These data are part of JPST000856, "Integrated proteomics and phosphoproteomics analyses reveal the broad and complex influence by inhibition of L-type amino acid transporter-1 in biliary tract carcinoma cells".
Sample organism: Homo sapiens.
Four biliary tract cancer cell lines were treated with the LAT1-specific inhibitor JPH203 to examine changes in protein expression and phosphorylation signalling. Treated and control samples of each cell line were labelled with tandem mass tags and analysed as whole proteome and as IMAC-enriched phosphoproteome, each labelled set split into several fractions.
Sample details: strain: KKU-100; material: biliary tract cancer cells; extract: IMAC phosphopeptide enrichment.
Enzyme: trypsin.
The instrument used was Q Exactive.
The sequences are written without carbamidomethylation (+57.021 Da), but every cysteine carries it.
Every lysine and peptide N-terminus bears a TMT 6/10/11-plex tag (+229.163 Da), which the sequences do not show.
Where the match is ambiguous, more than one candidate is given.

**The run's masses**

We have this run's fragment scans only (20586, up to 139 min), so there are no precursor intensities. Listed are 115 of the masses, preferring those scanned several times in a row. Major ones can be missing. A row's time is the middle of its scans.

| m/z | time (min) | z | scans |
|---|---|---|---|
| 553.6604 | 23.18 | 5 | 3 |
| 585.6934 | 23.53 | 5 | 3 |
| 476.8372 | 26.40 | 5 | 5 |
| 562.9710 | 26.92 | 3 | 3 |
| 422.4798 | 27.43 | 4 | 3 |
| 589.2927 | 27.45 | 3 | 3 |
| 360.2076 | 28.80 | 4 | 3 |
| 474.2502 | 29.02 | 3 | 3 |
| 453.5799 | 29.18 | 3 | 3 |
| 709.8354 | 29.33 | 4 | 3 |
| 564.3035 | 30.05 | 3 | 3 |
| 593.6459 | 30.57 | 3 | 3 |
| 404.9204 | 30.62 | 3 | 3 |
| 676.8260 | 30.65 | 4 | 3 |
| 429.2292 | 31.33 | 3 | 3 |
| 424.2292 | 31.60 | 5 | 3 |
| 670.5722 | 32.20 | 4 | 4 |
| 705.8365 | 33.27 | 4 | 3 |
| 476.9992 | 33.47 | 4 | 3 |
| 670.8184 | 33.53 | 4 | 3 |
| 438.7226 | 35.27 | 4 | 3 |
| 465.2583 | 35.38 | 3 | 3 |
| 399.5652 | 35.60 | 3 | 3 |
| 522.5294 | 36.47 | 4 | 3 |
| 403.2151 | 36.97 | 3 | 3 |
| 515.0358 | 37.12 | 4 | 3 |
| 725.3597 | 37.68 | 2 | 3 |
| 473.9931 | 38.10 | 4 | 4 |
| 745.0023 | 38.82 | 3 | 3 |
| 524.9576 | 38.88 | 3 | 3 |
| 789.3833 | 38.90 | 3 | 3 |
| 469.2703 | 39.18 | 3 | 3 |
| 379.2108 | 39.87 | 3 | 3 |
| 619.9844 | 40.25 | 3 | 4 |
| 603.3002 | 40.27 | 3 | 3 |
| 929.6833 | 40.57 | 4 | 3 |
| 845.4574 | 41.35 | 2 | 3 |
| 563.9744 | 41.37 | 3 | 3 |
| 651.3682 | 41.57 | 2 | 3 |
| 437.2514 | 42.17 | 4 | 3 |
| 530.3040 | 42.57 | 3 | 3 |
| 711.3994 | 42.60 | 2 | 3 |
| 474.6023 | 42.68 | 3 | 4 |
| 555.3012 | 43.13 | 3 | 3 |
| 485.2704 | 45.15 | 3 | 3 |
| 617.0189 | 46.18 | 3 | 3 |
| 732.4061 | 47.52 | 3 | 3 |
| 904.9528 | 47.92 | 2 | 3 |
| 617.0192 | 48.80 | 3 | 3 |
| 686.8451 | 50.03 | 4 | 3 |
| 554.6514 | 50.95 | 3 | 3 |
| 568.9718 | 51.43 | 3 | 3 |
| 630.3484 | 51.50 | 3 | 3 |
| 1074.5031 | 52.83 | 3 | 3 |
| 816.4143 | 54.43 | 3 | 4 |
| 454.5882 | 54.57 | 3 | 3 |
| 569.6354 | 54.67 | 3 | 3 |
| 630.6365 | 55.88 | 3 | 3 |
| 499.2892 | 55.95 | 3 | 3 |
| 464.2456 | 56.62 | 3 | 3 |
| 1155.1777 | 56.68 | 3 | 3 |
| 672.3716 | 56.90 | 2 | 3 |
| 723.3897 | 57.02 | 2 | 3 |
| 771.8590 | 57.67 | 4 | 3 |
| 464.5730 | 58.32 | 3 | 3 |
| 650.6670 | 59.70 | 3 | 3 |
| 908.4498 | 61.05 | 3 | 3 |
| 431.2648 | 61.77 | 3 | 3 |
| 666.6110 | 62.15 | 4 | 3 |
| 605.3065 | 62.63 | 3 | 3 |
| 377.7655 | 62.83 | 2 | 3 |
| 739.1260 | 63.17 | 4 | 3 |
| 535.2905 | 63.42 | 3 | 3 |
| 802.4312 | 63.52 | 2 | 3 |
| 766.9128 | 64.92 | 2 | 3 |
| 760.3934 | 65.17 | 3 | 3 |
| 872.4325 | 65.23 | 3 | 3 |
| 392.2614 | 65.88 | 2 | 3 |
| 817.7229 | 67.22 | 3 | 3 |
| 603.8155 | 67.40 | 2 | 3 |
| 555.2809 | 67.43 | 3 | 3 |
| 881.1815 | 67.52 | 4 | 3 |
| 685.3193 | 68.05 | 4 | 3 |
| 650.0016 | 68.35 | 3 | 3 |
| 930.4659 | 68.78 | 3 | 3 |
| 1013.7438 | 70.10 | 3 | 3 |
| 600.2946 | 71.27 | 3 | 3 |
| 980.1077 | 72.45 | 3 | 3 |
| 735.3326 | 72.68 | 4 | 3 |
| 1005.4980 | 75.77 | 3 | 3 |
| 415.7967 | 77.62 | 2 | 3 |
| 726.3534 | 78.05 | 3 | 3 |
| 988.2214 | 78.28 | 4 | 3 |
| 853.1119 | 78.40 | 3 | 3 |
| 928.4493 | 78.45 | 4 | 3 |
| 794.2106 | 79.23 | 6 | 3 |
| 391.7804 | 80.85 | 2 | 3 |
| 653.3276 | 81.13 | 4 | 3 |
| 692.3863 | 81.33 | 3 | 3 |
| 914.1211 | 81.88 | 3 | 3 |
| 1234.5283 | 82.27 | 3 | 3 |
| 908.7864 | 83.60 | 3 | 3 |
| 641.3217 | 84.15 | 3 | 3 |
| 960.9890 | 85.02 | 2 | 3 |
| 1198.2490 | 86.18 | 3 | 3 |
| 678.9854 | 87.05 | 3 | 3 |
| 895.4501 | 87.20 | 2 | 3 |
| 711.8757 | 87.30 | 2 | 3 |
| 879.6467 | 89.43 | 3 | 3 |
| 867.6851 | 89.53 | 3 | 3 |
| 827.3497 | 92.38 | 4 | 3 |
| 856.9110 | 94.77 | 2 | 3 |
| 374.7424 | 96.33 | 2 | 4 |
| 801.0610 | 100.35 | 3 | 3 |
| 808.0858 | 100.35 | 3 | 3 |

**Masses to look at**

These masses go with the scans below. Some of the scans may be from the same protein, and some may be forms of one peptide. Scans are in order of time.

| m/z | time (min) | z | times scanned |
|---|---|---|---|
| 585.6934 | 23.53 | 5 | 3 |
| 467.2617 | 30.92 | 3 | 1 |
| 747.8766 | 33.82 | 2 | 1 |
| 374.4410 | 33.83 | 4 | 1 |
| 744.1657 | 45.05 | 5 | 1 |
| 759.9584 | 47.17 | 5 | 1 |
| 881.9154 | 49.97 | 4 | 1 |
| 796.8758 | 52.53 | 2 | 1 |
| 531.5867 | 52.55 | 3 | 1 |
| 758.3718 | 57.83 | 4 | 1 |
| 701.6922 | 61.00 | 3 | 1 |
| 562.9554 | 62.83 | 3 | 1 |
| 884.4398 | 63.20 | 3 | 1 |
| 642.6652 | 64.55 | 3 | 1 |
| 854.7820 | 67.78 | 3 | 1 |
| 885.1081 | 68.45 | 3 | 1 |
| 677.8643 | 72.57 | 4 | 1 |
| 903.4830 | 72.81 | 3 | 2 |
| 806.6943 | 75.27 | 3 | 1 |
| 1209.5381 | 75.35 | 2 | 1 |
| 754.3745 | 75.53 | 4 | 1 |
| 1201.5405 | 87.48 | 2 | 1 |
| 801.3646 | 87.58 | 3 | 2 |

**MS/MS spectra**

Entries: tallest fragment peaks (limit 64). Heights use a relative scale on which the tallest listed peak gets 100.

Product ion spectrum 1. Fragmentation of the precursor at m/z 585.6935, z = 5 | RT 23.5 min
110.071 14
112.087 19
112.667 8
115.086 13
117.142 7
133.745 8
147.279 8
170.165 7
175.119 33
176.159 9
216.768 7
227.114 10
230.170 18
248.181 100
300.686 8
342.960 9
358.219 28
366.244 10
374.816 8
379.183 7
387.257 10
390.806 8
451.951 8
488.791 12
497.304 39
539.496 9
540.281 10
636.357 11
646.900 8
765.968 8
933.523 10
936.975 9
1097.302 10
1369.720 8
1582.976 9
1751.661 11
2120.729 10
What each peak is: no ion series assigned
Suggested sequence: not identified

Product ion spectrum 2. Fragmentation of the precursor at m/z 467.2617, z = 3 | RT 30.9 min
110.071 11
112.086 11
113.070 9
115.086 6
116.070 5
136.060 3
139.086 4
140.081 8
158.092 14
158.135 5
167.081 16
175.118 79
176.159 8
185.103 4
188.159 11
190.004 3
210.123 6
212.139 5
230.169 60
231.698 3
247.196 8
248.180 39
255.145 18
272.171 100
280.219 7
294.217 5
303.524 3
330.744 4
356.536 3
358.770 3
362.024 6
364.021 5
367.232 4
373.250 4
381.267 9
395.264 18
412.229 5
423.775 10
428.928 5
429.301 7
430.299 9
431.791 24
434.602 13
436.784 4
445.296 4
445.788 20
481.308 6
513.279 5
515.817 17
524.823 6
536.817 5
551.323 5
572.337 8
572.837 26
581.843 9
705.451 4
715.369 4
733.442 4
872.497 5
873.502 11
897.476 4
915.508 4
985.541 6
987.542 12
What each peak is: 175.118 is y1, 272.171 is y2, 294.217 is b1++, 395.264 is b3++, 445.788 is b4++, 481.308 is b5++, 158.092 is y1-NH3, 255.145 is y2-NH3, 412.229 is y4-H3PO4, 513.279 is y5-H3PO4, 715.369 is y7-H3PO4, 436.784 is b4-H2O++, 515.817 is b6-H3PO4++, 434.602 is parent-H3PO4+++, 112.086 is R-NH3 immonium, 230.169 is intact tag
Suggested sequence: KTTTAS(ph)PR (99%)

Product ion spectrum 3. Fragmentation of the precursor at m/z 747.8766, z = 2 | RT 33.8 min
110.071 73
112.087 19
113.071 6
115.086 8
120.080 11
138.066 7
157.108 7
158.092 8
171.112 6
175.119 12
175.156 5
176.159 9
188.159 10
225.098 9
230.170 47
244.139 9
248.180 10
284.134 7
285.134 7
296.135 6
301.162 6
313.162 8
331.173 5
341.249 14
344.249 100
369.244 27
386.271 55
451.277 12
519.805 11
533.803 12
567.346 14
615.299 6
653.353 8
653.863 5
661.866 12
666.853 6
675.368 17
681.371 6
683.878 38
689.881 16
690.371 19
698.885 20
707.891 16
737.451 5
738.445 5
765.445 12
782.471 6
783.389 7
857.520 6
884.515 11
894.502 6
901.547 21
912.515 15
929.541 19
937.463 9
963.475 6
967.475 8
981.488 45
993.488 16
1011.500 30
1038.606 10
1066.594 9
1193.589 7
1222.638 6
What each peak is: 175.119 is y1, 386.271 is b1, 782.471 is b5, 929.541 is b6, 1066.594 is b7, 533.803 is b7++, 157.108 is y1-H2O, 158.092 is y1-NH3, 244.139 is y2-H3PO4, 331.173 is y3-H3PO4, 615.299 is y5-H3PO4, 1011.500 is y9-H3PO4, 567.346 is b3-NH3, 765.445 is b5-NH3, 912.515 is b6-NH3, 901.547 is a6, 1038.606 is a7, 698.885 is parent-H3PO4++, 110.071 is H immonium, 112.087 is R-NH3 immonium, 120.080 is F immonium, 230.170 is intact tag
Suggested sequence: RPTPTFHSS(ph)R (90%); else RPTPTFHS(ph)SR (10%)
The fragments leave the site open.

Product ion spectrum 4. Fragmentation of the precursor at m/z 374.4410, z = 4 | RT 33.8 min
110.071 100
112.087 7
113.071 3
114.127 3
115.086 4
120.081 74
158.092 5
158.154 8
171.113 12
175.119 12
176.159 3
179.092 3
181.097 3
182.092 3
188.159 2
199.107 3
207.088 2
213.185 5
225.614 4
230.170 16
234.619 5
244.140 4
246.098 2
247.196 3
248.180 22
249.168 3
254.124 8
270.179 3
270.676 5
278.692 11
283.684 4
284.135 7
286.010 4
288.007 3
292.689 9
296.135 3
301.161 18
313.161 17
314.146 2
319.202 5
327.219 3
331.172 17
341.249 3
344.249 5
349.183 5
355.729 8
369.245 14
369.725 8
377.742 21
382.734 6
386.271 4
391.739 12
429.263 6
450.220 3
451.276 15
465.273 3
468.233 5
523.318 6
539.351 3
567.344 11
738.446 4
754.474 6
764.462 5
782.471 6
The same neutral mass as scan 3, at another charge and at about the same time. Shared peaks include that scan's b1, b5 and y1.
What each peak is: 175.119 is y1, 386.271 is b1, 292.689 is b3++, 782.471 is b5, 391.739 is b5++, 465.273 is b6++, 158.092 is y1-NH3, 244.140 is y2-H3PO4, 331.172 is y3-H3PO4, 468.233 is y4-H3PO4, 234.619 is y4-H3PO4++, 567.344 is b3-NH3, 283.684 is b3-H2O++, 764.462 is b5-H2O, 382.734 is b5-H2O++, 754.474 is a5, 171.113 is internal-PT-CO, 181.097 is internal-PT-H2O, 199.107 is internal-PT, 110.071 is H immonium, 112.087 is R-NH3 immonium, 120.081 is F immonium, 230.170 is intact tag
Suggested sequence: RPTPTFHSS(ph)R (85%); else RPTPTFHS(ph)SR (10%)
The fragments leave the site open.

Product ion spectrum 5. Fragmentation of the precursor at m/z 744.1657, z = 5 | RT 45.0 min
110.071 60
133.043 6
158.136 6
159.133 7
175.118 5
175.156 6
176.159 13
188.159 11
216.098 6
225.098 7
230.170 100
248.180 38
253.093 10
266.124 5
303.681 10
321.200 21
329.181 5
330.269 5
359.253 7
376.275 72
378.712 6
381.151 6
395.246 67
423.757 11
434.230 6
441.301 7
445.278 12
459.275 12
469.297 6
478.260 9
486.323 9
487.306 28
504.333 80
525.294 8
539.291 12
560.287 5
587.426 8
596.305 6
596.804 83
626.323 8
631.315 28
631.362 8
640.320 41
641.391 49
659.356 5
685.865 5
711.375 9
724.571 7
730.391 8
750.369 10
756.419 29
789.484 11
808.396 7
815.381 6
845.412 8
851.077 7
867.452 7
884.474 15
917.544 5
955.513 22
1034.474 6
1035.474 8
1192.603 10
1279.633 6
What each peak is: 376.275 is y1, 504.333 is y2, 641.391 is y3, 321.200 is y3++, 756.419 is y4, 378.712 is y4++, 884.474 is y5, 955.513 is y6, 478.260 is y6++, 685.865 is y10++, 587.426 is b1, 789.484 is b3, 395.246 is b3++, 423.757 is b4++, 917.544 is b5, 459.275 is b5++, 539.291 is b6++, 1192.603 is b7, 596.804 is b7++, 1279.633 is b8, 640.320 is b8++, 486.323 is y2-H2O, 487.306 is y2-NH3, 867.452 is y5-NH3, 434.230 is y5-NH3++, 631.315 is b8-H2O++, 216.098 is internal-SQ, 225.098 is internal-DH-CO, 253.093 is internal-DH, 266.124 is internal-HQ, 329.181 is internal-SQI, 381.151 is internal-QDH, 110.071 is H immonium, 133.043 is C(cam) immonium, 230.170 is intact tag
Suggested sequence: KSDGACDSPSS(ph)DKENSSQIAQDHQK via the M+1 peak (30%); else KSDGACDSPS(ph)SDKENSSQIAQDHQK via the M+1 peak (30%); else KSDGACDS(ph)PSSDKENSSQIAQDHQK via the M+1 peak (10%); else KSDGACDSPSSDKENS(ph)SQIAQDHQK via the M+1 peak (10%)
The fragments leave the site open.

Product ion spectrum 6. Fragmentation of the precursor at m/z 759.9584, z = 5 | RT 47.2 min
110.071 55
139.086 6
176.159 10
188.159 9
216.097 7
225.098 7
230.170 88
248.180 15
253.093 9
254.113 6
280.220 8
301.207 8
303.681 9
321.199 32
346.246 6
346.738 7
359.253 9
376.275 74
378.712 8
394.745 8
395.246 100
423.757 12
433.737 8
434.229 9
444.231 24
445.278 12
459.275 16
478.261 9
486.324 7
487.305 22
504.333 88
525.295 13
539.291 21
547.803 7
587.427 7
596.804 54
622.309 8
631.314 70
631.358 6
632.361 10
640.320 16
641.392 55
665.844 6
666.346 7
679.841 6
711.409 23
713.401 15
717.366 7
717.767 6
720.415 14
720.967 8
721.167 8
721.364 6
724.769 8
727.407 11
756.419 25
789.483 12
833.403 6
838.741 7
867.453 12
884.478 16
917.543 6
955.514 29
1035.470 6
What each peak is: 376.275 is y1, 504.333 is y2, 641.392 is y3, 321.199 is y3++, 756.419 is y4, 378.712 is y4++, 884.478 is y5, 955.514 is y6, 478.261 is y6++, 587.427 is b1, 789.483 is b3, 395.246 is b3++, 423.757 is b4++, 917.543 is b5, 459.275 is b5++, 539.291 is b6++, 596.804 is b7++, 486.324 is y2-H2O, 487.305 is y2-NH3, 867.453 is y5-NH3, 433.737 is y5-H2O++, 434.229 is y5-NH3++, 631.314 is b8-H3PO4++, 679.841 is b9-H3PO4++, 216.097 is internal-SQ, 225.098 is internal-DH-CO, 253.093 is internal-DH, 110.071 is H immonium, 230.170 is intact tag
Suggested sequence: KSDGACDS(ph)PSS(ph)DKENSSQIAQDHQK (30%); else KSDGACDS(ph)PSSDKENS(ph)SQIAQDHQK (20%); else KSDGACDS(ph)PSSDKENSS(ph)QIAQDHQK (20%); else KSDGACDS(ph)PS(ph)SDKENSSQIAQDHQK (15%)
The fragments leave the site open.

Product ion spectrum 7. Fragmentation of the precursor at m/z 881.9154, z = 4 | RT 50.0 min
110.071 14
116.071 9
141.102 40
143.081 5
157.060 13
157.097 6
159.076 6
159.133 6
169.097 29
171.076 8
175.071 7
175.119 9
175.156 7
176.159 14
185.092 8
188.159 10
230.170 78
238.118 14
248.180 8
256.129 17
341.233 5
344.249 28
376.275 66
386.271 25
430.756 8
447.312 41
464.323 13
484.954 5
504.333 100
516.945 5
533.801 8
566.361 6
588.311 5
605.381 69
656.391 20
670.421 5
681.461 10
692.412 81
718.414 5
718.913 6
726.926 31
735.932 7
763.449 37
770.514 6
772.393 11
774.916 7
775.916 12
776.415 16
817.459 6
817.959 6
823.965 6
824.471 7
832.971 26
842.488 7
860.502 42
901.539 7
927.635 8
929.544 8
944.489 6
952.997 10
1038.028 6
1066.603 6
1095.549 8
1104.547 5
What each peak is: 376.275 is y1, 447.312 is y2, 504.333 is y3, 605.381 is y4, 692.412 is y5, 763.449 is y6, 860.502 is y7, 430.756 is y7++, 386.271 is b1, 929.544 is b6, 1066.603 is b7, 533.801 is b7++, 842.488 is y7-H2O, 566.361 is b3-H2O, 901.539 is a6, 141.102 is internal-PA-CO, 157.060 is internal-SS-H2O, 159.076 is internal-AS, 169.097 is internal-PA, 175.071 is internal-SS, 238.118 is internal-PAS-H2O, 256.129 is internal-PAS, 110.071 is H immonium, 230.170 is intact tag
Suggested sequence: RPTPTFHSSRTSLAGDTS(ph)NSSS(ph)PASTGAK via the M+1 peak (10%); else RPTPTFHSSRTSLAGDTSNS(ph)SS(ph)PASTGAK via the M+1 peak (10%); else RPTPTFHSSRTSLAGDTSNSS(ph)S(ph)PASTGAK via the M+1 peak (5%); else RPTPTFHSSRTSLAGDT(ph)SNSSS(ph)PASTGAK via the M+1 peak (5%)
The fragments leave the site open.

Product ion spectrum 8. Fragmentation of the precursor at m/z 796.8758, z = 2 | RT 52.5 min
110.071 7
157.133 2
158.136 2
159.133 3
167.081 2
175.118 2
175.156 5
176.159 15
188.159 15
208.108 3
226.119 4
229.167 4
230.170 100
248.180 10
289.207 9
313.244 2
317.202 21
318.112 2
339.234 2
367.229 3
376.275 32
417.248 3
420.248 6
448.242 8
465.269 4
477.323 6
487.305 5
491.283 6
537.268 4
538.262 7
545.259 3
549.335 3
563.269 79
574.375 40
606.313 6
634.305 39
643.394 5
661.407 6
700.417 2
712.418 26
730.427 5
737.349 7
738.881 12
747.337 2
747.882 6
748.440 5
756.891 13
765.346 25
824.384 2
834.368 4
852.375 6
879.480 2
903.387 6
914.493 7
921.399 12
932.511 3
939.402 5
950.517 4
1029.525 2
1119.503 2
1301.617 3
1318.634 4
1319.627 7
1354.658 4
What each peak is: 376.275 is y1, 477.323 is y2, 574.375 is y3, 317.202 is b1, 448.242 is b2, 563.269 is b3, 634.305 is b4, 765.346 is b5, 852.375 is b6, 643.394 is y4-H3PO4, 730.427 is y5-H3PO4, 932.511 is y7-H3PO4, 545.259 is b3-H2O, 747.337 is b5-H2O, 834.368 is b6-H2O, 921.399 is b7-H3PO4, 1119.503 is b9-H3PO4, 289.207 is a1, 420.248 is a2, 606.313 is a4, 737.349 is a5, 824.384 is a6, 747.882 is parent-H3PO4++, 318.112 is internal-MDA, 230.170 is intact tag
Suggested sequence: SMDAMSS(ph)PTK (85%); else SMDAMS(ph)SPTK (15%)
The fragments leave the site open.

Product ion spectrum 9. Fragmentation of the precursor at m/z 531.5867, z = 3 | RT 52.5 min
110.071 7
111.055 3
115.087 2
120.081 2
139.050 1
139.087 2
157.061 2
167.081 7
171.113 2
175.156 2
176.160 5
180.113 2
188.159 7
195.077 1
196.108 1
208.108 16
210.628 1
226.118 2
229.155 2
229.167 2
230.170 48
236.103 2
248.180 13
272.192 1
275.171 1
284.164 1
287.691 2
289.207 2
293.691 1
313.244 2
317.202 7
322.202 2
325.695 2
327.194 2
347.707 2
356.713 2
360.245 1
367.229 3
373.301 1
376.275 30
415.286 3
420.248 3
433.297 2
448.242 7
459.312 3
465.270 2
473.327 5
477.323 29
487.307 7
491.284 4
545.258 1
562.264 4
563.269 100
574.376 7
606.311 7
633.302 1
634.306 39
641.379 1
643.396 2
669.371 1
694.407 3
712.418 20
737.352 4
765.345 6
The same neutral mass as scan 8, at another charge and at about the same time. Shared peaks include that scan's b1, b2, b3, b4, b5, y1, y2 and y3.
What each peak is: 376.275 is y1, 477.323 is y2, 574.376 is y3, 287.691 is y3++, 317.202 is b1, 448.242 is b2, 563.269 is b3, 634.306 is b4, 765.345 is b5, 459.312 is y2-H2O, 643.396 is y4-H3PO4, 322.202 is y4-H3PO4++, 545.258 is b3-H2O, 289.207 is a1, 420.248 is a2, 606.311 is a4, 737.352 is a5, 230.170 is intact tag
Suggested sequence: SMDAMSS(ph)PTK (95%)

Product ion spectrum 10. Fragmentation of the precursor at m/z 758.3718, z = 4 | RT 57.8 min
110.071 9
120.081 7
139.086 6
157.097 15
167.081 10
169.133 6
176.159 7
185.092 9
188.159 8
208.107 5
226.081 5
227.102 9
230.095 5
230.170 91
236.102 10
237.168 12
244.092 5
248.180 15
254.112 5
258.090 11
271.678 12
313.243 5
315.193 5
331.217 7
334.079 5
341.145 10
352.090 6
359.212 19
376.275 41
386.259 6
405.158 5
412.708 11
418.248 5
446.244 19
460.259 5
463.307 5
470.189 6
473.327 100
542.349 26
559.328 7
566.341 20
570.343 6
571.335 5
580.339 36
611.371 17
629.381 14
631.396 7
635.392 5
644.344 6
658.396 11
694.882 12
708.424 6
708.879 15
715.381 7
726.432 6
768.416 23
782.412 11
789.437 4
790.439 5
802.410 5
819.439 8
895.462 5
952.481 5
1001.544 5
What each peak is: 376.275 is y1, 473.327 is y2, 237.168 is y2++, 412.708 is y5++, 359.212 is b1, 446.244 is b2, 644.344 is b4, 715.381 is b5, 802.410 is b6, 580.339 is b7++, 708.879 is b9++, 782.412 is b10++, 895.462 is b12++, 952.481 is b13++, 542.349 is y3-H3PO4, 271.678 is y3-H3PO4++, 629.381 is y4-H3PO4, 315.193 is y4-H3PO4++, 726.432 is y5-H3PO4, 571.335 is b7-H2O++, 331.217 is a1, 418.248 is a2, 157.097 is internal-SP-CO, 167.081 is internal-SP-H2O, 185.092 is internal-SP, 226.081 is internal-EN-H2O, 227.102 is internal-PE, 230.095 is internal-PC-CO, 244.092 is internal-EN, 258.090 is internal-PC, 334.079 is internal-PSS(ph)-H2O, 341.145 is internal-PEN, 352.090 is internal-PSS(ph), 405.158 is internal-PCF, 470.189 is internal-PENE, 120.081 is F immonium, 230.170 is intact tag
Suggested sequence: ESPTASKPCFPENESSPSS(ph)PK (99%)

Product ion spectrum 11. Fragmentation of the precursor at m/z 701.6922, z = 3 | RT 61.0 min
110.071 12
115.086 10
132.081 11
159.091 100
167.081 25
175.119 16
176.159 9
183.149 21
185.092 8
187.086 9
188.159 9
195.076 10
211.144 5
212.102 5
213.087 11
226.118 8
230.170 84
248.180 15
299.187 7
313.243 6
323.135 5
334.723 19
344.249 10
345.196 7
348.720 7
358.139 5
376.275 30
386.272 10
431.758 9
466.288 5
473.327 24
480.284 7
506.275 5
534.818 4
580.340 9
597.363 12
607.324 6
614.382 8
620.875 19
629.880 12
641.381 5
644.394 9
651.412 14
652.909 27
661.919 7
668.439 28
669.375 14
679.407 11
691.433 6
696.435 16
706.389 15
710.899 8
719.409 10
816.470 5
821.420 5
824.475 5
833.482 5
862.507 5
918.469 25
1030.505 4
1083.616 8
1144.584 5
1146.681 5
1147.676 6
What each peak is: 175.119 is y1, 506.275 is y4, 607.324 is y5, 706.389 is y6, 821.420 is y7, 918.469 is y8, 386.272 is b1, 597.363 is b4, 299.187 is b4++, 696.435 is b5, 348.720 is b5++, 580.340 is b4-NH3, 679.407 is b5-NH3, 862.507 is b7-H3PO4, 431.758 is b7-H3PO4++, 480.284 is b8-H3PO4++, 668.439 is a5, 230.170 is intact tag
Suggested sequence: RGPGVPS(ph)PQPDVTMLSR (99%)

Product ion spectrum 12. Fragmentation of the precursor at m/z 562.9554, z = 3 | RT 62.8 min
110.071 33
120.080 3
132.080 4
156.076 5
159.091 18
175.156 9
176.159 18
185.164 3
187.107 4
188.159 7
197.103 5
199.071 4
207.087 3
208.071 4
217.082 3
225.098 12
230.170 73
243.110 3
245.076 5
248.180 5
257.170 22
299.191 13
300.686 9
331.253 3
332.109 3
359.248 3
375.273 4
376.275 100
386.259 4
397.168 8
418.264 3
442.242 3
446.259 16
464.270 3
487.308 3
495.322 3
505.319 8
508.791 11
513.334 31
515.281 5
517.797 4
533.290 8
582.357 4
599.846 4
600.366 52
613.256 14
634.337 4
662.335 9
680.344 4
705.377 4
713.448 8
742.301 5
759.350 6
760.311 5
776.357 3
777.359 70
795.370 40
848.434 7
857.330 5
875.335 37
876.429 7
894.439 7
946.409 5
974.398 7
What each peak is: 376.275 is y1, 513.334 is y2, 257.170 is y2++, 600.366 is y3, 300.686 is y3++, 713.448 is y4, 464.270 is y6++, 397.168 is b1, 760.311 is b4, 875.335 is b5, 974.398 is b6, 359.248 is y1-NH3, 495.322 is y2-H2O, 582.357 is y3-H2O, 446.259 is b2-H3PO4, 533.290 is b3-H3PO4, 613.256 is b3-H2O, 662.335 is b4-H3PO4, 742.301 is b4-H2O, 777.359 is b5-H3PO4, 857.330 is b5-H2O, 876.429 is b6-H3PO4, 946.409 is a6, 197.103 is internal-SH-CO, 199.071 is internal-SE-H2O, 207.087 is internal-SH-H2O, 217.082 is internal-SE, 225.098 is internal-SH, 245.076 is internal-ED, 332.109 is internal-SED, 110.071 is H immonium, 120.080 is F immonium, 230.170 is intact tag
Suggested sequence: S(ph)FSEDVISHK (99%)

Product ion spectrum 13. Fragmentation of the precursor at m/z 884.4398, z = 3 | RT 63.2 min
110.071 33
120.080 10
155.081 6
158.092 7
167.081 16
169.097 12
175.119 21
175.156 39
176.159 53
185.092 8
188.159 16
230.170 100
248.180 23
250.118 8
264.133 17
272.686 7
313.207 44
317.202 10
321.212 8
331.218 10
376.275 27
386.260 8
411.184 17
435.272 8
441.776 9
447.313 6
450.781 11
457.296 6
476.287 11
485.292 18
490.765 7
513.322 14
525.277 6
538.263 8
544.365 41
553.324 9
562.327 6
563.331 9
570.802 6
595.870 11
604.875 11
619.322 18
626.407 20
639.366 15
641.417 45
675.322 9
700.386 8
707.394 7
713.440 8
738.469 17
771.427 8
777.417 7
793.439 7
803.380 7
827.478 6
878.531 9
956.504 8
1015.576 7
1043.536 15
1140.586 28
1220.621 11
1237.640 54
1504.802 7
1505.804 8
What each peak is: 175.119 is y1, 435.272 is y3, 563.331 is y4, 700.386 is y5, 771.427 is y6, 956.504 is y8, 1043.536 is y9, 1140.586 is y10, 570.802 is y10++, 1237.640 is y11, 619.322 is y11++, 1504.802 is y14, 411.184 is b1, 490.765 is b4++, 158.092 is y1-NH3, 1220.621 is y11-NH3, 441.776 is b4-H3PO4++, 525.277 is b5-H3PO4++, 538.263 is internal-PPSANA, 110.071 is H immonium, 120.080 is F immonium, 230.170 is intact tag, 1505.804 is y14 M+1
Suggested sequence: T(ph)PKDS(ph)PGIPPSANAHQLFR (99%)

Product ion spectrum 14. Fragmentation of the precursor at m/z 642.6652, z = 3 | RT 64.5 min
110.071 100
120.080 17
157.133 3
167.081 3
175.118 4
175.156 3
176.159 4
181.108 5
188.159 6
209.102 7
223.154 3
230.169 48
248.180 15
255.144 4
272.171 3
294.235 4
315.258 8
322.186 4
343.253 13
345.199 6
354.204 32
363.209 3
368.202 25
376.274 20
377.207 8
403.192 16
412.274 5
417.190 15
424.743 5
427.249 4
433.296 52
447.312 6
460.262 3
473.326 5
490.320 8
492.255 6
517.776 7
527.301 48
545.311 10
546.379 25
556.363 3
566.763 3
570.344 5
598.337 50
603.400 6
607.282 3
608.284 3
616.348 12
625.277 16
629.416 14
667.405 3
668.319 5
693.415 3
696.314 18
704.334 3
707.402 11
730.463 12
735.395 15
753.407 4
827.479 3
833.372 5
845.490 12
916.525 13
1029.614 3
What each peak is: 376.274 is y1, 433.296 is y2, 546.379 is y3, 693.415 is y4, 343.253 is b1, 625.277 is b3, 696.314 is b4, 833.372 is b5, 417.190 is b5++, 566.763 is b8++, 629.416 is y4-CH4SO, 730.463 is y5-CH4SO, 845.490 is y6-CH4SO, 916.525 is y7-CH4SO, 1029.614 is y8-CH4SO, 412.274 is b2-H3PO4, 527.301 is b3-H3PO4, 598.337 is b4-H3PO4, 735.395 is b5-H3PO4, 368.202 is b5-H3PO4++, 424.743 is b6-H3PO4++, 460.262 is b7-H3PO4++, 517.776 is b8-H3PO4++, 608.284 is b9-H2O++, 315.258 is a1, 668.319 is a4, 181.108 is internal-AH-CO, 209.102 is internal-AH, 322.186 is internal-AHL, 110.071 is H immonium, 230.169 is intact tag
Suggested sequence: IS(ph)DAHLADTM(ox)IGK (99%)

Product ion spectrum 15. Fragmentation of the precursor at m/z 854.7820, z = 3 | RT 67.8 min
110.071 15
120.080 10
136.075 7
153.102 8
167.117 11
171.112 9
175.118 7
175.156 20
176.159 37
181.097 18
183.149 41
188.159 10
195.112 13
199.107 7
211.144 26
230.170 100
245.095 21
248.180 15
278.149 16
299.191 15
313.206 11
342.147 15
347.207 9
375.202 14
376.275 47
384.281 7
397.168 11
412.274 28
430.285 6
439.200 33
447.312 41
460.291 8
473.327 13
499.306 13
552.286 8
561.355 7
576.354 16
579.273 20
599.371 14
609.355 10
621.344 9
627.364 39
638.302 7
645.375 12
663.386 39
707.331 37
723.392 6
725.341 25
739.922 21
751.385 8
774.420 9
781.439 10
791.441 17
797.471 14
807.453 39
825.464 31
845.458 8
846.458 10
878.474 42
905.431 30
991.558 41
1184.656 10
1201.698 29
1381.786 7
What each peak is: 376.275 is y1, 447.312 is y2, 576.354 is y3, 663.386 is y4, 791.441 is y5, 878.474 is y6, 991.558 is y7, 1201.698 is y9, 723.392 is y11++, 397.168 is b1, 725.341 is b4, 430.285 is y2-NH3, 645.375 is y4-H2O, 774.420 is y5-NH3, 1381.786 is y11-CH4SO, 412.274 is b2-H3PO4, 499.306 is b3-H3PO4, 579.273 is b3-H2O, 627.364 is b4-H3PO4, 707.331 is b4-H2O, 825.464 is b6-H3PO4, 905.431 is b6-H2O, 167.117 is internal-PP-CO, 171.112 is internal-PT-CO, 181.097 is internal-PT-H2O, 183.149 is internal-PI-CO, 195.112 is internal-PP, 199.107 is internal-PT, 211.144 is internal-PI, 245.095 is internal-PM(ox), 342.147 is internal-PPM(ox), 439.200 is internal-PPPM(ox), 552.286 is internal-PPM(ox)PI, 230.170 is intact tag
Suggested sequence: S(ph)LSQPTPPPM(ox)PILSQSEAK (99%)

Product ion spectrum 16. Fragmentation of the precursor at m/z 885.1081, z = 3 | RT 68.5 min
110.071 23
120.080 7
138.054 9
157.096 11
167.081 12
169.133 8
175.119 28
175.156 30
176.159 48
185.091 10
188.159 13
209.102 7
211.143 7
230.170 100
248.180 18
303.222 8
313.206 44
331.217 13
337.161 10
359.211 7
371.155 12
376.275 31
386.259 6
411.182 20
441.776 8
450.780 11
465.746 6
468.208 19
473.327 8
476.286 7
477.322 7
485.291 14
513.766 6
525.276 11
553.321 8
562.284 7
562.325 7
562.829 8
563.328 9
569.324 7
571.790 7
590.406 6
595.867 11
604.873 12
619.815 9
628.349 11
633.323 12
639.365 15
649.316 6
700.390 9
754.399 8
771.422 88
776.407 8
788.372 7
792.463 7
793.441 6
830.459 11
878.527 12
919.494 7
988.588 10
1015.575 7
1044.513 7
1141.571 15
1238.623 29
What each peak is: 175.119 is y1, 563.328 is y4, 700.390 is y5, 771.422 is y6, 331.217 is b1, 450.780 is b4++, 754.399 is y6-NH3, 562.284 is y10-H3PO4++, 441.776 is b4-H2O++, 485.291 is b5-H3PO4++, 525.276 is b5-H2O++, 562.325 is b7-H3PO4++, 303.222 is a1, 337.161 is internal-AHQ, 110.071 is H immonium, 120.080 is F immonium, 230.170 is intact tag, 562.829 is b7-H3PO4++ M+1
Suggested sequence: TPKDS(ph)PGIPPS(ph)AN(deam)AHQLFR via the M+1 peak (70%); else T(ph)PKDSPGIPPS(ph)ANAHQLFR via the M+2 peak (10%)

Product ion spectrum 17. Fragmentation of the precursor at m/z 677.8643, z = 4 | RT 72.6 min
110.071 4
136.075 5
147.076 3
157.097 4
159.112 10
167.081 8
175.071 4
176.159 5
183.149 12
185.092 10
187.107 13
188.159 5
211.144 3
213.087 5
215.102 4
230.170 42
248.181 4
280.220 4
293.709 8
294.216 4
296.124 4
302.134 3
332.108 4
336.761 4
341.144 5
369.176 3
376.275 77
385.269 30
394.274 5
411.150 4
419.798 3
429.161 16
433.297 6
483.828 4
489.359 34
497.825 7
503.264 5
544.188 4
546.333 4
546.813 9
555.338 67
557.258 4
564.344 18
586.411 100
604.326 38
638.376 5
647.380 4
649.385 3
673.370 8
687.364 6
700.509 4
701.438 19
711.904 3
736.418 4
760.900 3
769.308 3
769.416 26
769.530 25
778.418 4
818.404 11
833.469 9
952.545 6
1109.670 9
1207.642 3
What each peak is: 376.275 is y1, 489.359 is y2, 586.411 is y3, 293.709 is y3++, 701.438 is y4, 294.216 is b1++, 700.509 is b2, 546.813 is b5++, 1207.642 is b6, 604.326 is b6++, 818.404 is b10++, 769.530 is b3-H3PO4, 385.269 is b3-H3PO4++, 497.825 is b5-H3PO4++, 1109.670 is b6-H3PO4, 555.338 is b6-H3PO4++, 647.380 is b8-H3PO4++, 687.364 is b8-H2O++, 711.904 is b9-H3PO4++, 769.416 is b10-H3PO4++, 147.076 is internal-SS-CO, 157.097 is internal-PS-CO, 159.112 is internal-VS-CO, 167.081 is internal-PS-H2O, 175.071 is internal-SS, 183.149 is internal-PL-CO, 185.092 is internal-PS, 187.107 is internal-VS, 211.144 is internal-PL, 213.087 is internal-DP, 215.102 is internal-DV, 302.134 is internal-DVS, 332.108 is internal-SED, 341.144 is internal-PQD, 429.161 is internal-DPSE, 230.170 is intact tag
Suggested sequence: KLS(ph)PQDPSEDVSSVDPLK (99%)

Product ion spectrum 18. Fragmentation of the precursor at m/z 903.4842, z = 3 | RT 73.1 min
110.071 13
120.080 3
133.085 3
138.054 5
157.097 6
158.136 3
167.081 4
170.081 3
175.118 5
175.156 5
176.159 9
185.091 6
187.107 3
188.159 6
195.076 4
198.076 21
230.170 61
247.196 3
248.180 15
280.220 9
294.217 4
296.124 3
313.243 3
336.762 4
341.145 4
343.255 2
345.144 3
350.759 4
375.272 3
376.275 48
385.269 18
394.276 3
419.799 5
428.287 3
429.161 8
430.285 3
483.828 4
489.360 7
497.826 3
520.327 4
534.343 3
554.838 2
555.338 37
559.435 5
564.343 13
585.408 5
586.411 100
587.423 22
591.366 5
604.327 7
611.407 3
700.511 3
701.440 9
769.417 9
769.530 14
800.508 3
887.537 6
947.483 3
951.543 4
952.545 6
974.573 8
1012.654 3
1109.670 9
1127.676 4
The same neutral mass as scan 17, in a different charge state. Recurring here: scan 17's b1++, b2, b6++, y1, y2, y3 and y4.
What each peak is: 376.275 is y1, 489.360 is y2, 586.411 is y3, 701.440 is y4, 800.508 is y5, 887.537 is y6, 974.573 is y7, 587.423 is b1, 294.217 is b1++, 700.511 is b2, 350.759 is b2++, 604.327 is b6++, 769.530 is b3-H3PO4, 385.269 is b3-H3PO4++, 497.826 is b5-H3PO4++, 1109.670 is b6-H3PO4, 555.338 is b6-H3PO4++, 769.417 is b10-H3PO4++, 559.435 is a1, 157.097 is internal-PS-CO, 167.081 is internal-PS-H2O, 185.091 is internal-PS, 187.107 is internal-VS, 341.145 is internal-PQD, 429.161 is internal-DPSE, 230.170 is intact tag
Suggested sequence: KLS(ph)PQDPSEDVSSVDPLK (98%)

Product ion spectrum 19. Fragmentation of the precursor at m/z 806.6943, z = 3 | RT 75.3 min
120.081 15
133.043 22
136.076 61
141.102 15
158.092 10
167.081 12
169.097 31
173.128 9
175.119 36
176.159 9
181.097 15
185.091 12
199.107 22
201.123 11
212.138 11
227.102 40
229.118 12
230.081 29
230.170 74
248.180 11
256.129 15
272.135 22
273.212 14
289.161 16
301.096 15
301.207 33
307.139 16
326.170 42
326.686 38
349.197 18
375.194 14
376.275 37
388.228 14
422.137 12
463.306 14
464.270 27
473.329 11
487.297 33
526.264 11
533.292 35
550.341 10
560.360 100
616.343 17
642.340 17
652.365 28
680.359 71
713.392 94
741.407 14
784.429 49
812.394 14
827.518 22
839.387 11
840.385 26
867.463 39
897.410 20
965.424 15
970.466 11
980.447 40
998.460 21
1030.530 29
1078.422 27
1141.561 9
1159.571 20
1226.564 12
What each peak is: 175.119 is y1, 289.161 is y2, 388.228 is y3, 487.297 is y4, 616.343 is y5, 713.392 is y6, 784.429 is y7, 301.207 is b1, 464.270 is b2, 158.092 is y1-NH3, 272.135 is y2-NH3, 867.463 is y8-CH4SO, 1030.530 is y9-CH4SO, 1159.571 is y10-CH4SO, 533.292 is b3-H3PO4, 680.359 is b4-H3PO4, 840.385 is b5-H3PO4, 897.410 is b6-H3PO4, 998.460 is b7-H3PO4, 1078.422 is b7-H2O, 1226.564 is b9-H3PO4, 273.212 is a1, 141.102 is internal-AP-CO, 169.097 is internal-AP, 173.128 is internal-TV-CO, 199.107 is internal-PE-CO, 201.123 is internal-TV, 227.102 is internal-PE, 229.118 is internal-VE, 326.170 is internal-PEV, 120.081 is F immonium, 133.043 is C(cam) immonium, 136.076 is Y immonium, 230.170 is intact tag
Suggested sequence: AYS(ph)FCGTVEYM(ox)APEVVNR (99%)

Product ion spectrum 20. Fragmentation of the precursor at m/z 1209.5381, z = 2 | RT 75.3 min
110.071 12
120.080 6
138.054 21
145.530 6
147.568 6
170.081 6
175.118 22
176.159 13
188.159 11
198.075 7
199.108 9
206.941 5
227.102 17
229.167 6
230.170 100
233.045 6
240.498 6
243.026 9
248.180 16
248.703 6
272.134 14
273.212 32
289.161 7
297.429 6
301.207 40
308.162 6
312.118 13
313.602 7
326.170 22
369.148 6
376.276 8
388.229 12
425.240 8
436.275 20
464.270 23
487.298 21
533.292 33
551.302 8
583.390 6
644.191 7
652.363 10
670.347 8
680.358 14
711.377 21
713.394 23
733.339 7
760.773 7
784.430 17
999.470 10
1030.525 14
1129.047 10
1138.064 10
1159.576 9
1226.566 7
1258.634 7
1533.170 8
The same neutral mass as scan 19, in a different charge state and at about the same time. Shared peaks include that scan's b1, b2, y1, y2, y3, y4, y6 and y7.
What each peak is: 175.118 is y1, 289.161 is y2, 388.229 is y3, 487.298 is y4, 713.394 is y6, 784.430 is y7, 301.207 is b1, 464.270 is b2, 272.134 is y2-NH3, 1030.525 is y9-CH4SO, 1159.576 is y10-CH4SO, 1258.634 is y11-CH4SO, 533.292 is b3-H3PO4, 680.358 is b4-H3PO4, 1226.566 is b9-H3PO4, 273.212 is a1, 436.275 is a2, 308.162 is internal-PEV-H2O, 326.170 is internal-PEV, 425.240 is internal-PEVV, 120.080 is F immonium, 230.170 is intact tag
Suggested sequence: AYS(ph)FCGTVEYM(ox)APEVVNR (55%); else AYSFCGT(ph)VEYM(ox)APEVVNR (40%)
The fragments leave the site open.

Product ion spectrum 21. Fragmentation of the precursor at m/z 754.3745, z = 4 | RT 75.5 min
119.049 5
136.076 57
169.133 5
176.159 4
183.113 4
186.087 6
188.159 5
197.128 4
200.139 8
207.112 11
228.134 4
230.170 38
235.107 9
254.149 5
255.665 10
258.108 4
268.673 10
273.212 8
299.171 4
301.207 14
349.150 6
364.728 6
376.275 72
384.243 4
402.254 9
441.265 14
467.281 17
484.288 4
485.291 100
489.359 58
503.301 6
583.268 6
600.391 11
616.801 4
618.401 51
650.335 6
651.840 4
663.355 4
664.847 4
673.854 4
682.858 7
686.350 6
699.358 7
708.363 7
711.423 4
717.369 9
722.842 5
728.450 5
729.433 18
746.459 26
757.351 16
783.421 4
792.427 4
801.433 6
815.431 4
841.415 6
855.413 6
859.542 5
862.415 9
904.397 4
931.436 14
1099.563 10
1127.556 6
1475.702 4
What each peak is: 376.275 is y1, 489.359 is y2, 618.401 is y3, 746.459 is y4, 859.542 is y5, 301.207 is b1, 402.254 is b2, 583.268 is b3, 616.801 is b9++, 722.842 is b11++, 904.397 is b14++, 600.391 is y3-H2O, 728.450 is y4-H2O, 729.433 is y4-NH3, 364.728 is y4-H2O++, 384.243 is b2-H2O, 485.291 is b3-H3PO4, 673.854 is b11-H3PO4++, 757.351 is b12-H3PO4++, 855.413 is b14-H3PO4++, 273.212 is a1, 169.133 is internal-PV-CO, 186.087 is internal-QG, 197.128 is internal-PV, 200.139 is internal-NL-CO, 207.112 is internal-YA-CO, 228.134 is internal-NL, 235.107 is internal-YA, 258.108 is internal-QE, 299.171 is internal-ANL, 349.150 is internal-YAN, 650.335 is internal-PPNQGR, 136.076 is Y immonium, 230.170 is intact tag
Suggested sequence: ATT(ph)PPNQGRPDS(ph)PVYANLQELK (95%)

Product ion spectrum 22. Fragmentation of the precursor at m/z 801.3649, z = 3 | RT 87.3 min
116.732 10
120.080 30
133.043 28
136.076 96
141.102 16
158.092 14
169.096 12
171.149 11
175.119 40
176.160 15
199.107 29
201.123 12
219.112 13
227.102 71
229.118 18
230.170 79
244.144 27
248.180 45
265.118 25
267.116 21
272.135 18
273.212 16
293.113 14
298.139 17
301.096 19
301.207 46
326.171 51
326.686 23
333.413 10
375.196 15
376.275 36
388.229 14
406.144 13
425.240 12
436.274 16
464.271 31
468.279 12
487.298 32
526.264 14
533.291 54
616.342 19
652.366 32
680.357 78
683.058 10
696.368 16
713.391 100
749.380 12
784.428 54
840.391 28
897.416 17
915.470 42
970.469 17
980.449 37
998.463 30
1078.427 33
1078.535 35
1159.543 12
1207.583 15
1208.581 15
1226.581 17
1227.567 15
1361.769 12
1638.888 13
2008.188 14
Relative to scan 19, the neutral mass is about 15.99 Da lighter. Recurring here: that scan's b1, b2, y1, y3, y4, y5, y6 and y7.
What each peak is: 175.119 is y1, 388.229 is y3, 487.298 is y4, 616.342 is y5, 713.391 is y6, 784.428 is y7, 915.470 is y8, 1078.535 is y9, 1207.583 is y10, 301.207 is b1, 464.271 is b2, 158.092 is y1-NH3, 272.135 is y2-NH3, 696.368 is y6-NH3, 533.291 is b3-H3PO4, 680.357 is b4-H3PO4, 840.391 is b5-H3PO4, 897.416 is b6-H3PO4, 998.463 is b7-H3PO4, 1078.427 is b7-H2O, 1226.581 is b9-H3PO4, 273.212 is a1, 436.274 is a2, 141.102 is internal-AP-CO, 169.096 is internal-AP, 199.107 is internal-PE-CO, 201.123 is internal-TV, 227.102 is internal-PE, 229.118 is internal-VE, 265.118 is internal-EY-CO, 293.113 is internal-EY, 298.139 is internal-APE, 326.171 is internal-PEV, 425.240 is internal-PEVV, 120.080 is F immonium, 133.043 is C(cam) immonium, 136.076 is Y immonium, 230.170 is intact tag, 1208.581 is y10 M+1
Suggested sequence: AYS(ph)FCGTVEYMAPEVVNR (99%)

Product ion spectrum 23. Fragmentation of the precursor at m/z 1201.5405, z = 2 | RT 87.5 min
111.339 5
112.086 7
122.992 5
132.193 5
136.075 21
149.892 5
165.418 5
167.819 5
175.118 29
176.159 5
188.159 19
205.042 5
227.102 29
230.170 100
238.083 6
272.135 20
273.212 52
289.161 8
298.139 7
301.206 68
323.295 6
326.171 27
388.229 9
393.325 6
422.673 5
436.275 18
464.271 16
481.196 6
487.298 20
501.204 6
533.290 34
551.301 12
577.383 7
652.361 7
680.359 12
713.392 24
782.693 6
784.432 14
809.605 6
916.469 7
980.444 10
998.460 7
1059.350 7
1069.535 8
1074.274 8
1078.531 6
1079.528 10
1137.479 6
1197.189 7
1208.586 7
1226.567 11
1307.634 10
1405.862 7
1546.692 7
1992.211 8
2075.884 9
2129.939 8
Same neutral mass as scan 22, at another charge and at about the same time. A modification may sit on another residue here, which would move the fragments between the two sites. The peaks in common include that scan's b1, b2, y1, y3, y4, y6, y7 and y9.
What each peak is: 175.118 is y1, 289.161 is y2, 388.229 is y3, 487.298 is y4, 713.392 is y6, 784.432 is y7, 1078.531 is y9, 301.206 is b1, 464.271 is b2, 551.301 is b3, 272.135 is y2-NH3, 533.290 is b3-H2O, 680.359 is b4-H2O, 998.460 is b7-H3PO4, 1226.567 is b9-H3PO4, 273.212 is a1, 436.275 is a2, 227.102 is internal-PE, 298.139 is internal-APE, 326.171 is internal-PEV, 112.086 is R-NH3 immonium, 136.075 is Y immonium, 230.170 is intact tag
Suggested sequence: AYSFCGT(ph)VEYMAPEVVNR (55%); else AYS(ph)FCGTVEYMAPEVVNR (45%)
The fragments leave the site open.

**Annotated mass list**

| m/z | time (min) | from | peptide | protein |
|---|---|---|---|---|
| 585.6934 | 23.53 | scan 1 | no label | - |
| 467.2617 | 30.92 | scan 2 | KTTTAS(ph)PR | MACF1 |
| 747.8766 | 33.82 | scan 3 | RPTPTFHSS(ph)R (site uncertain) | MACF1 |
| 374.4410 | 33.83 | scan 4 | RPTPTFHSS(ph)R (site uncertain) | MACF1 |
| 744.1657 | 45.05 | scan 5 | KSDGACDSPSS(ph)DKENSSQIAQDHQK via the M+1 peak (only a guess) | BAZ1B, if the peptide is right |
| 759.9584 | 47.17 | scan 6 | KSDGACDS(ph)PSS(ph)DKENSSQIAQDHQK (site uncertain) | BAZ1B |
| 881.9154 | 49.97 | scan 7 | RPTPTFHSSRTSLAGDTS(ph)NSSS(ph)PASTGAK via the M+1 peak (only a guess) | MACF1, if the peptide is right |
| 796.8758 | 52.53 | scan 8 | SMDAMSS(ph)PTK (site uncertain) | MACF1 |
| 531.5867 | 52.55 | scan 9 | SMDAMSS(ph)PTK | MACF1 |
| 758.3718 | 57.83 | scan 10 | ESPTASKPCFPENESSPSS(ph)PK | ARHGAP12 |
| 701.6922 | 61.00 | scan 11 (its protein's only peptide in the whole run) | RGPGVPS(ph)PQPDVTMLSR | BLOC1S1 (rests on one peptide) |
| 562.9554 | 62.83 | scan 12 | S(ph)FSEDVISHK | MACF1 (or a close relative) |
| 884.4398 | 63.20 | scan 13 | T(ph)PKDS(ph)PGIPPSANAHQLFR | RPS6KA3 |
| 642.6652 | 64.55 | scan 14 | IS(ph)DAHLADTM(ox)IGK | SPIN1 |
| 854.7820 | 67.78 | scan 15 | S(ph)LSQPTPPPM(ox)PILSQSEAK | MACF1 |
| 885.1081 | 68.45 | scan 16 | TPKDS(ph)PGIPPS(ph)AN(deam)AHQLFR via the M+1 peak (modification uncertain) | RPS6KA3 |
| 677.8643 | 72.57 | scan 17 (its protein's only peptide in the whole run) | KLS(ph)PQDPSEDVSSVDPLK | HS1BP3 (rests on one peptide) |
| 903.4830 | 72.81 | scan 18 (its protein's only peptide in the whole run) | KLS(ph)PQDPSEDVSSVDPLK | HS1BP3 (rests on one peptide) |
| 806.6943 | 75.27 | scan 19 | AYS(ph)FCGTVEYM(ox)APEVVNR | RPS6KA3 (or a close relative) |
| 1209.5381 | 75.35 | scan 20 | AYS(ph)FCGTVEYM(ox)APEVVNR (site uncertain) | RPS6KA3 (or a close relative) |
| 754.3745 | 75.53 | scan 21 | ATT(ph)PPNQGRPDS(ph)PVYANLQELK | ARHGAP12 |
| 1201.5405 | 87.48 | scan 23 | AYSFCGT(ph)VEYMAPEVVNR (site uncertain) | RPS6KA3 (or a close relative) |
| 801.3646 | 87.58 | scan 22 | AYS(ph)FCGTVEYMAPEVVNR | RPS6KA3 (or a close relative) |

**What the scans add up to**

- Scans 2, 3, 4, 8, 9, 12 and 15: 5 peptides of Microtubule-actin cross-linking factor 1, isoforms 1/2/3/4/5 (MACF1, Q9UPN3). These scans cover residues 3927-3936, 4490-4499, 6967-6985, 7271-7280 and 7375-7382 of its 7388 residues. 1 of the peptides could also come from a close relative. Scan 7 may belong here too.
- Scans 10 and 21: 2 peptides of Rho GTPase-activating protein 12 (ARHGAP12, Q8IWW6). These scans cover residues 229-250 and 433-453 of its 846 residues.
- Scans 13, 16, 19, 20, 22 and 23: 2 peptides of Ribosomal protein S6 kinase alpha-3 (RPS6KA3, P51812). These scans cover residues 225-242 and 365-383 of its 740 residues. 1 of the peptides could also come from a close relative.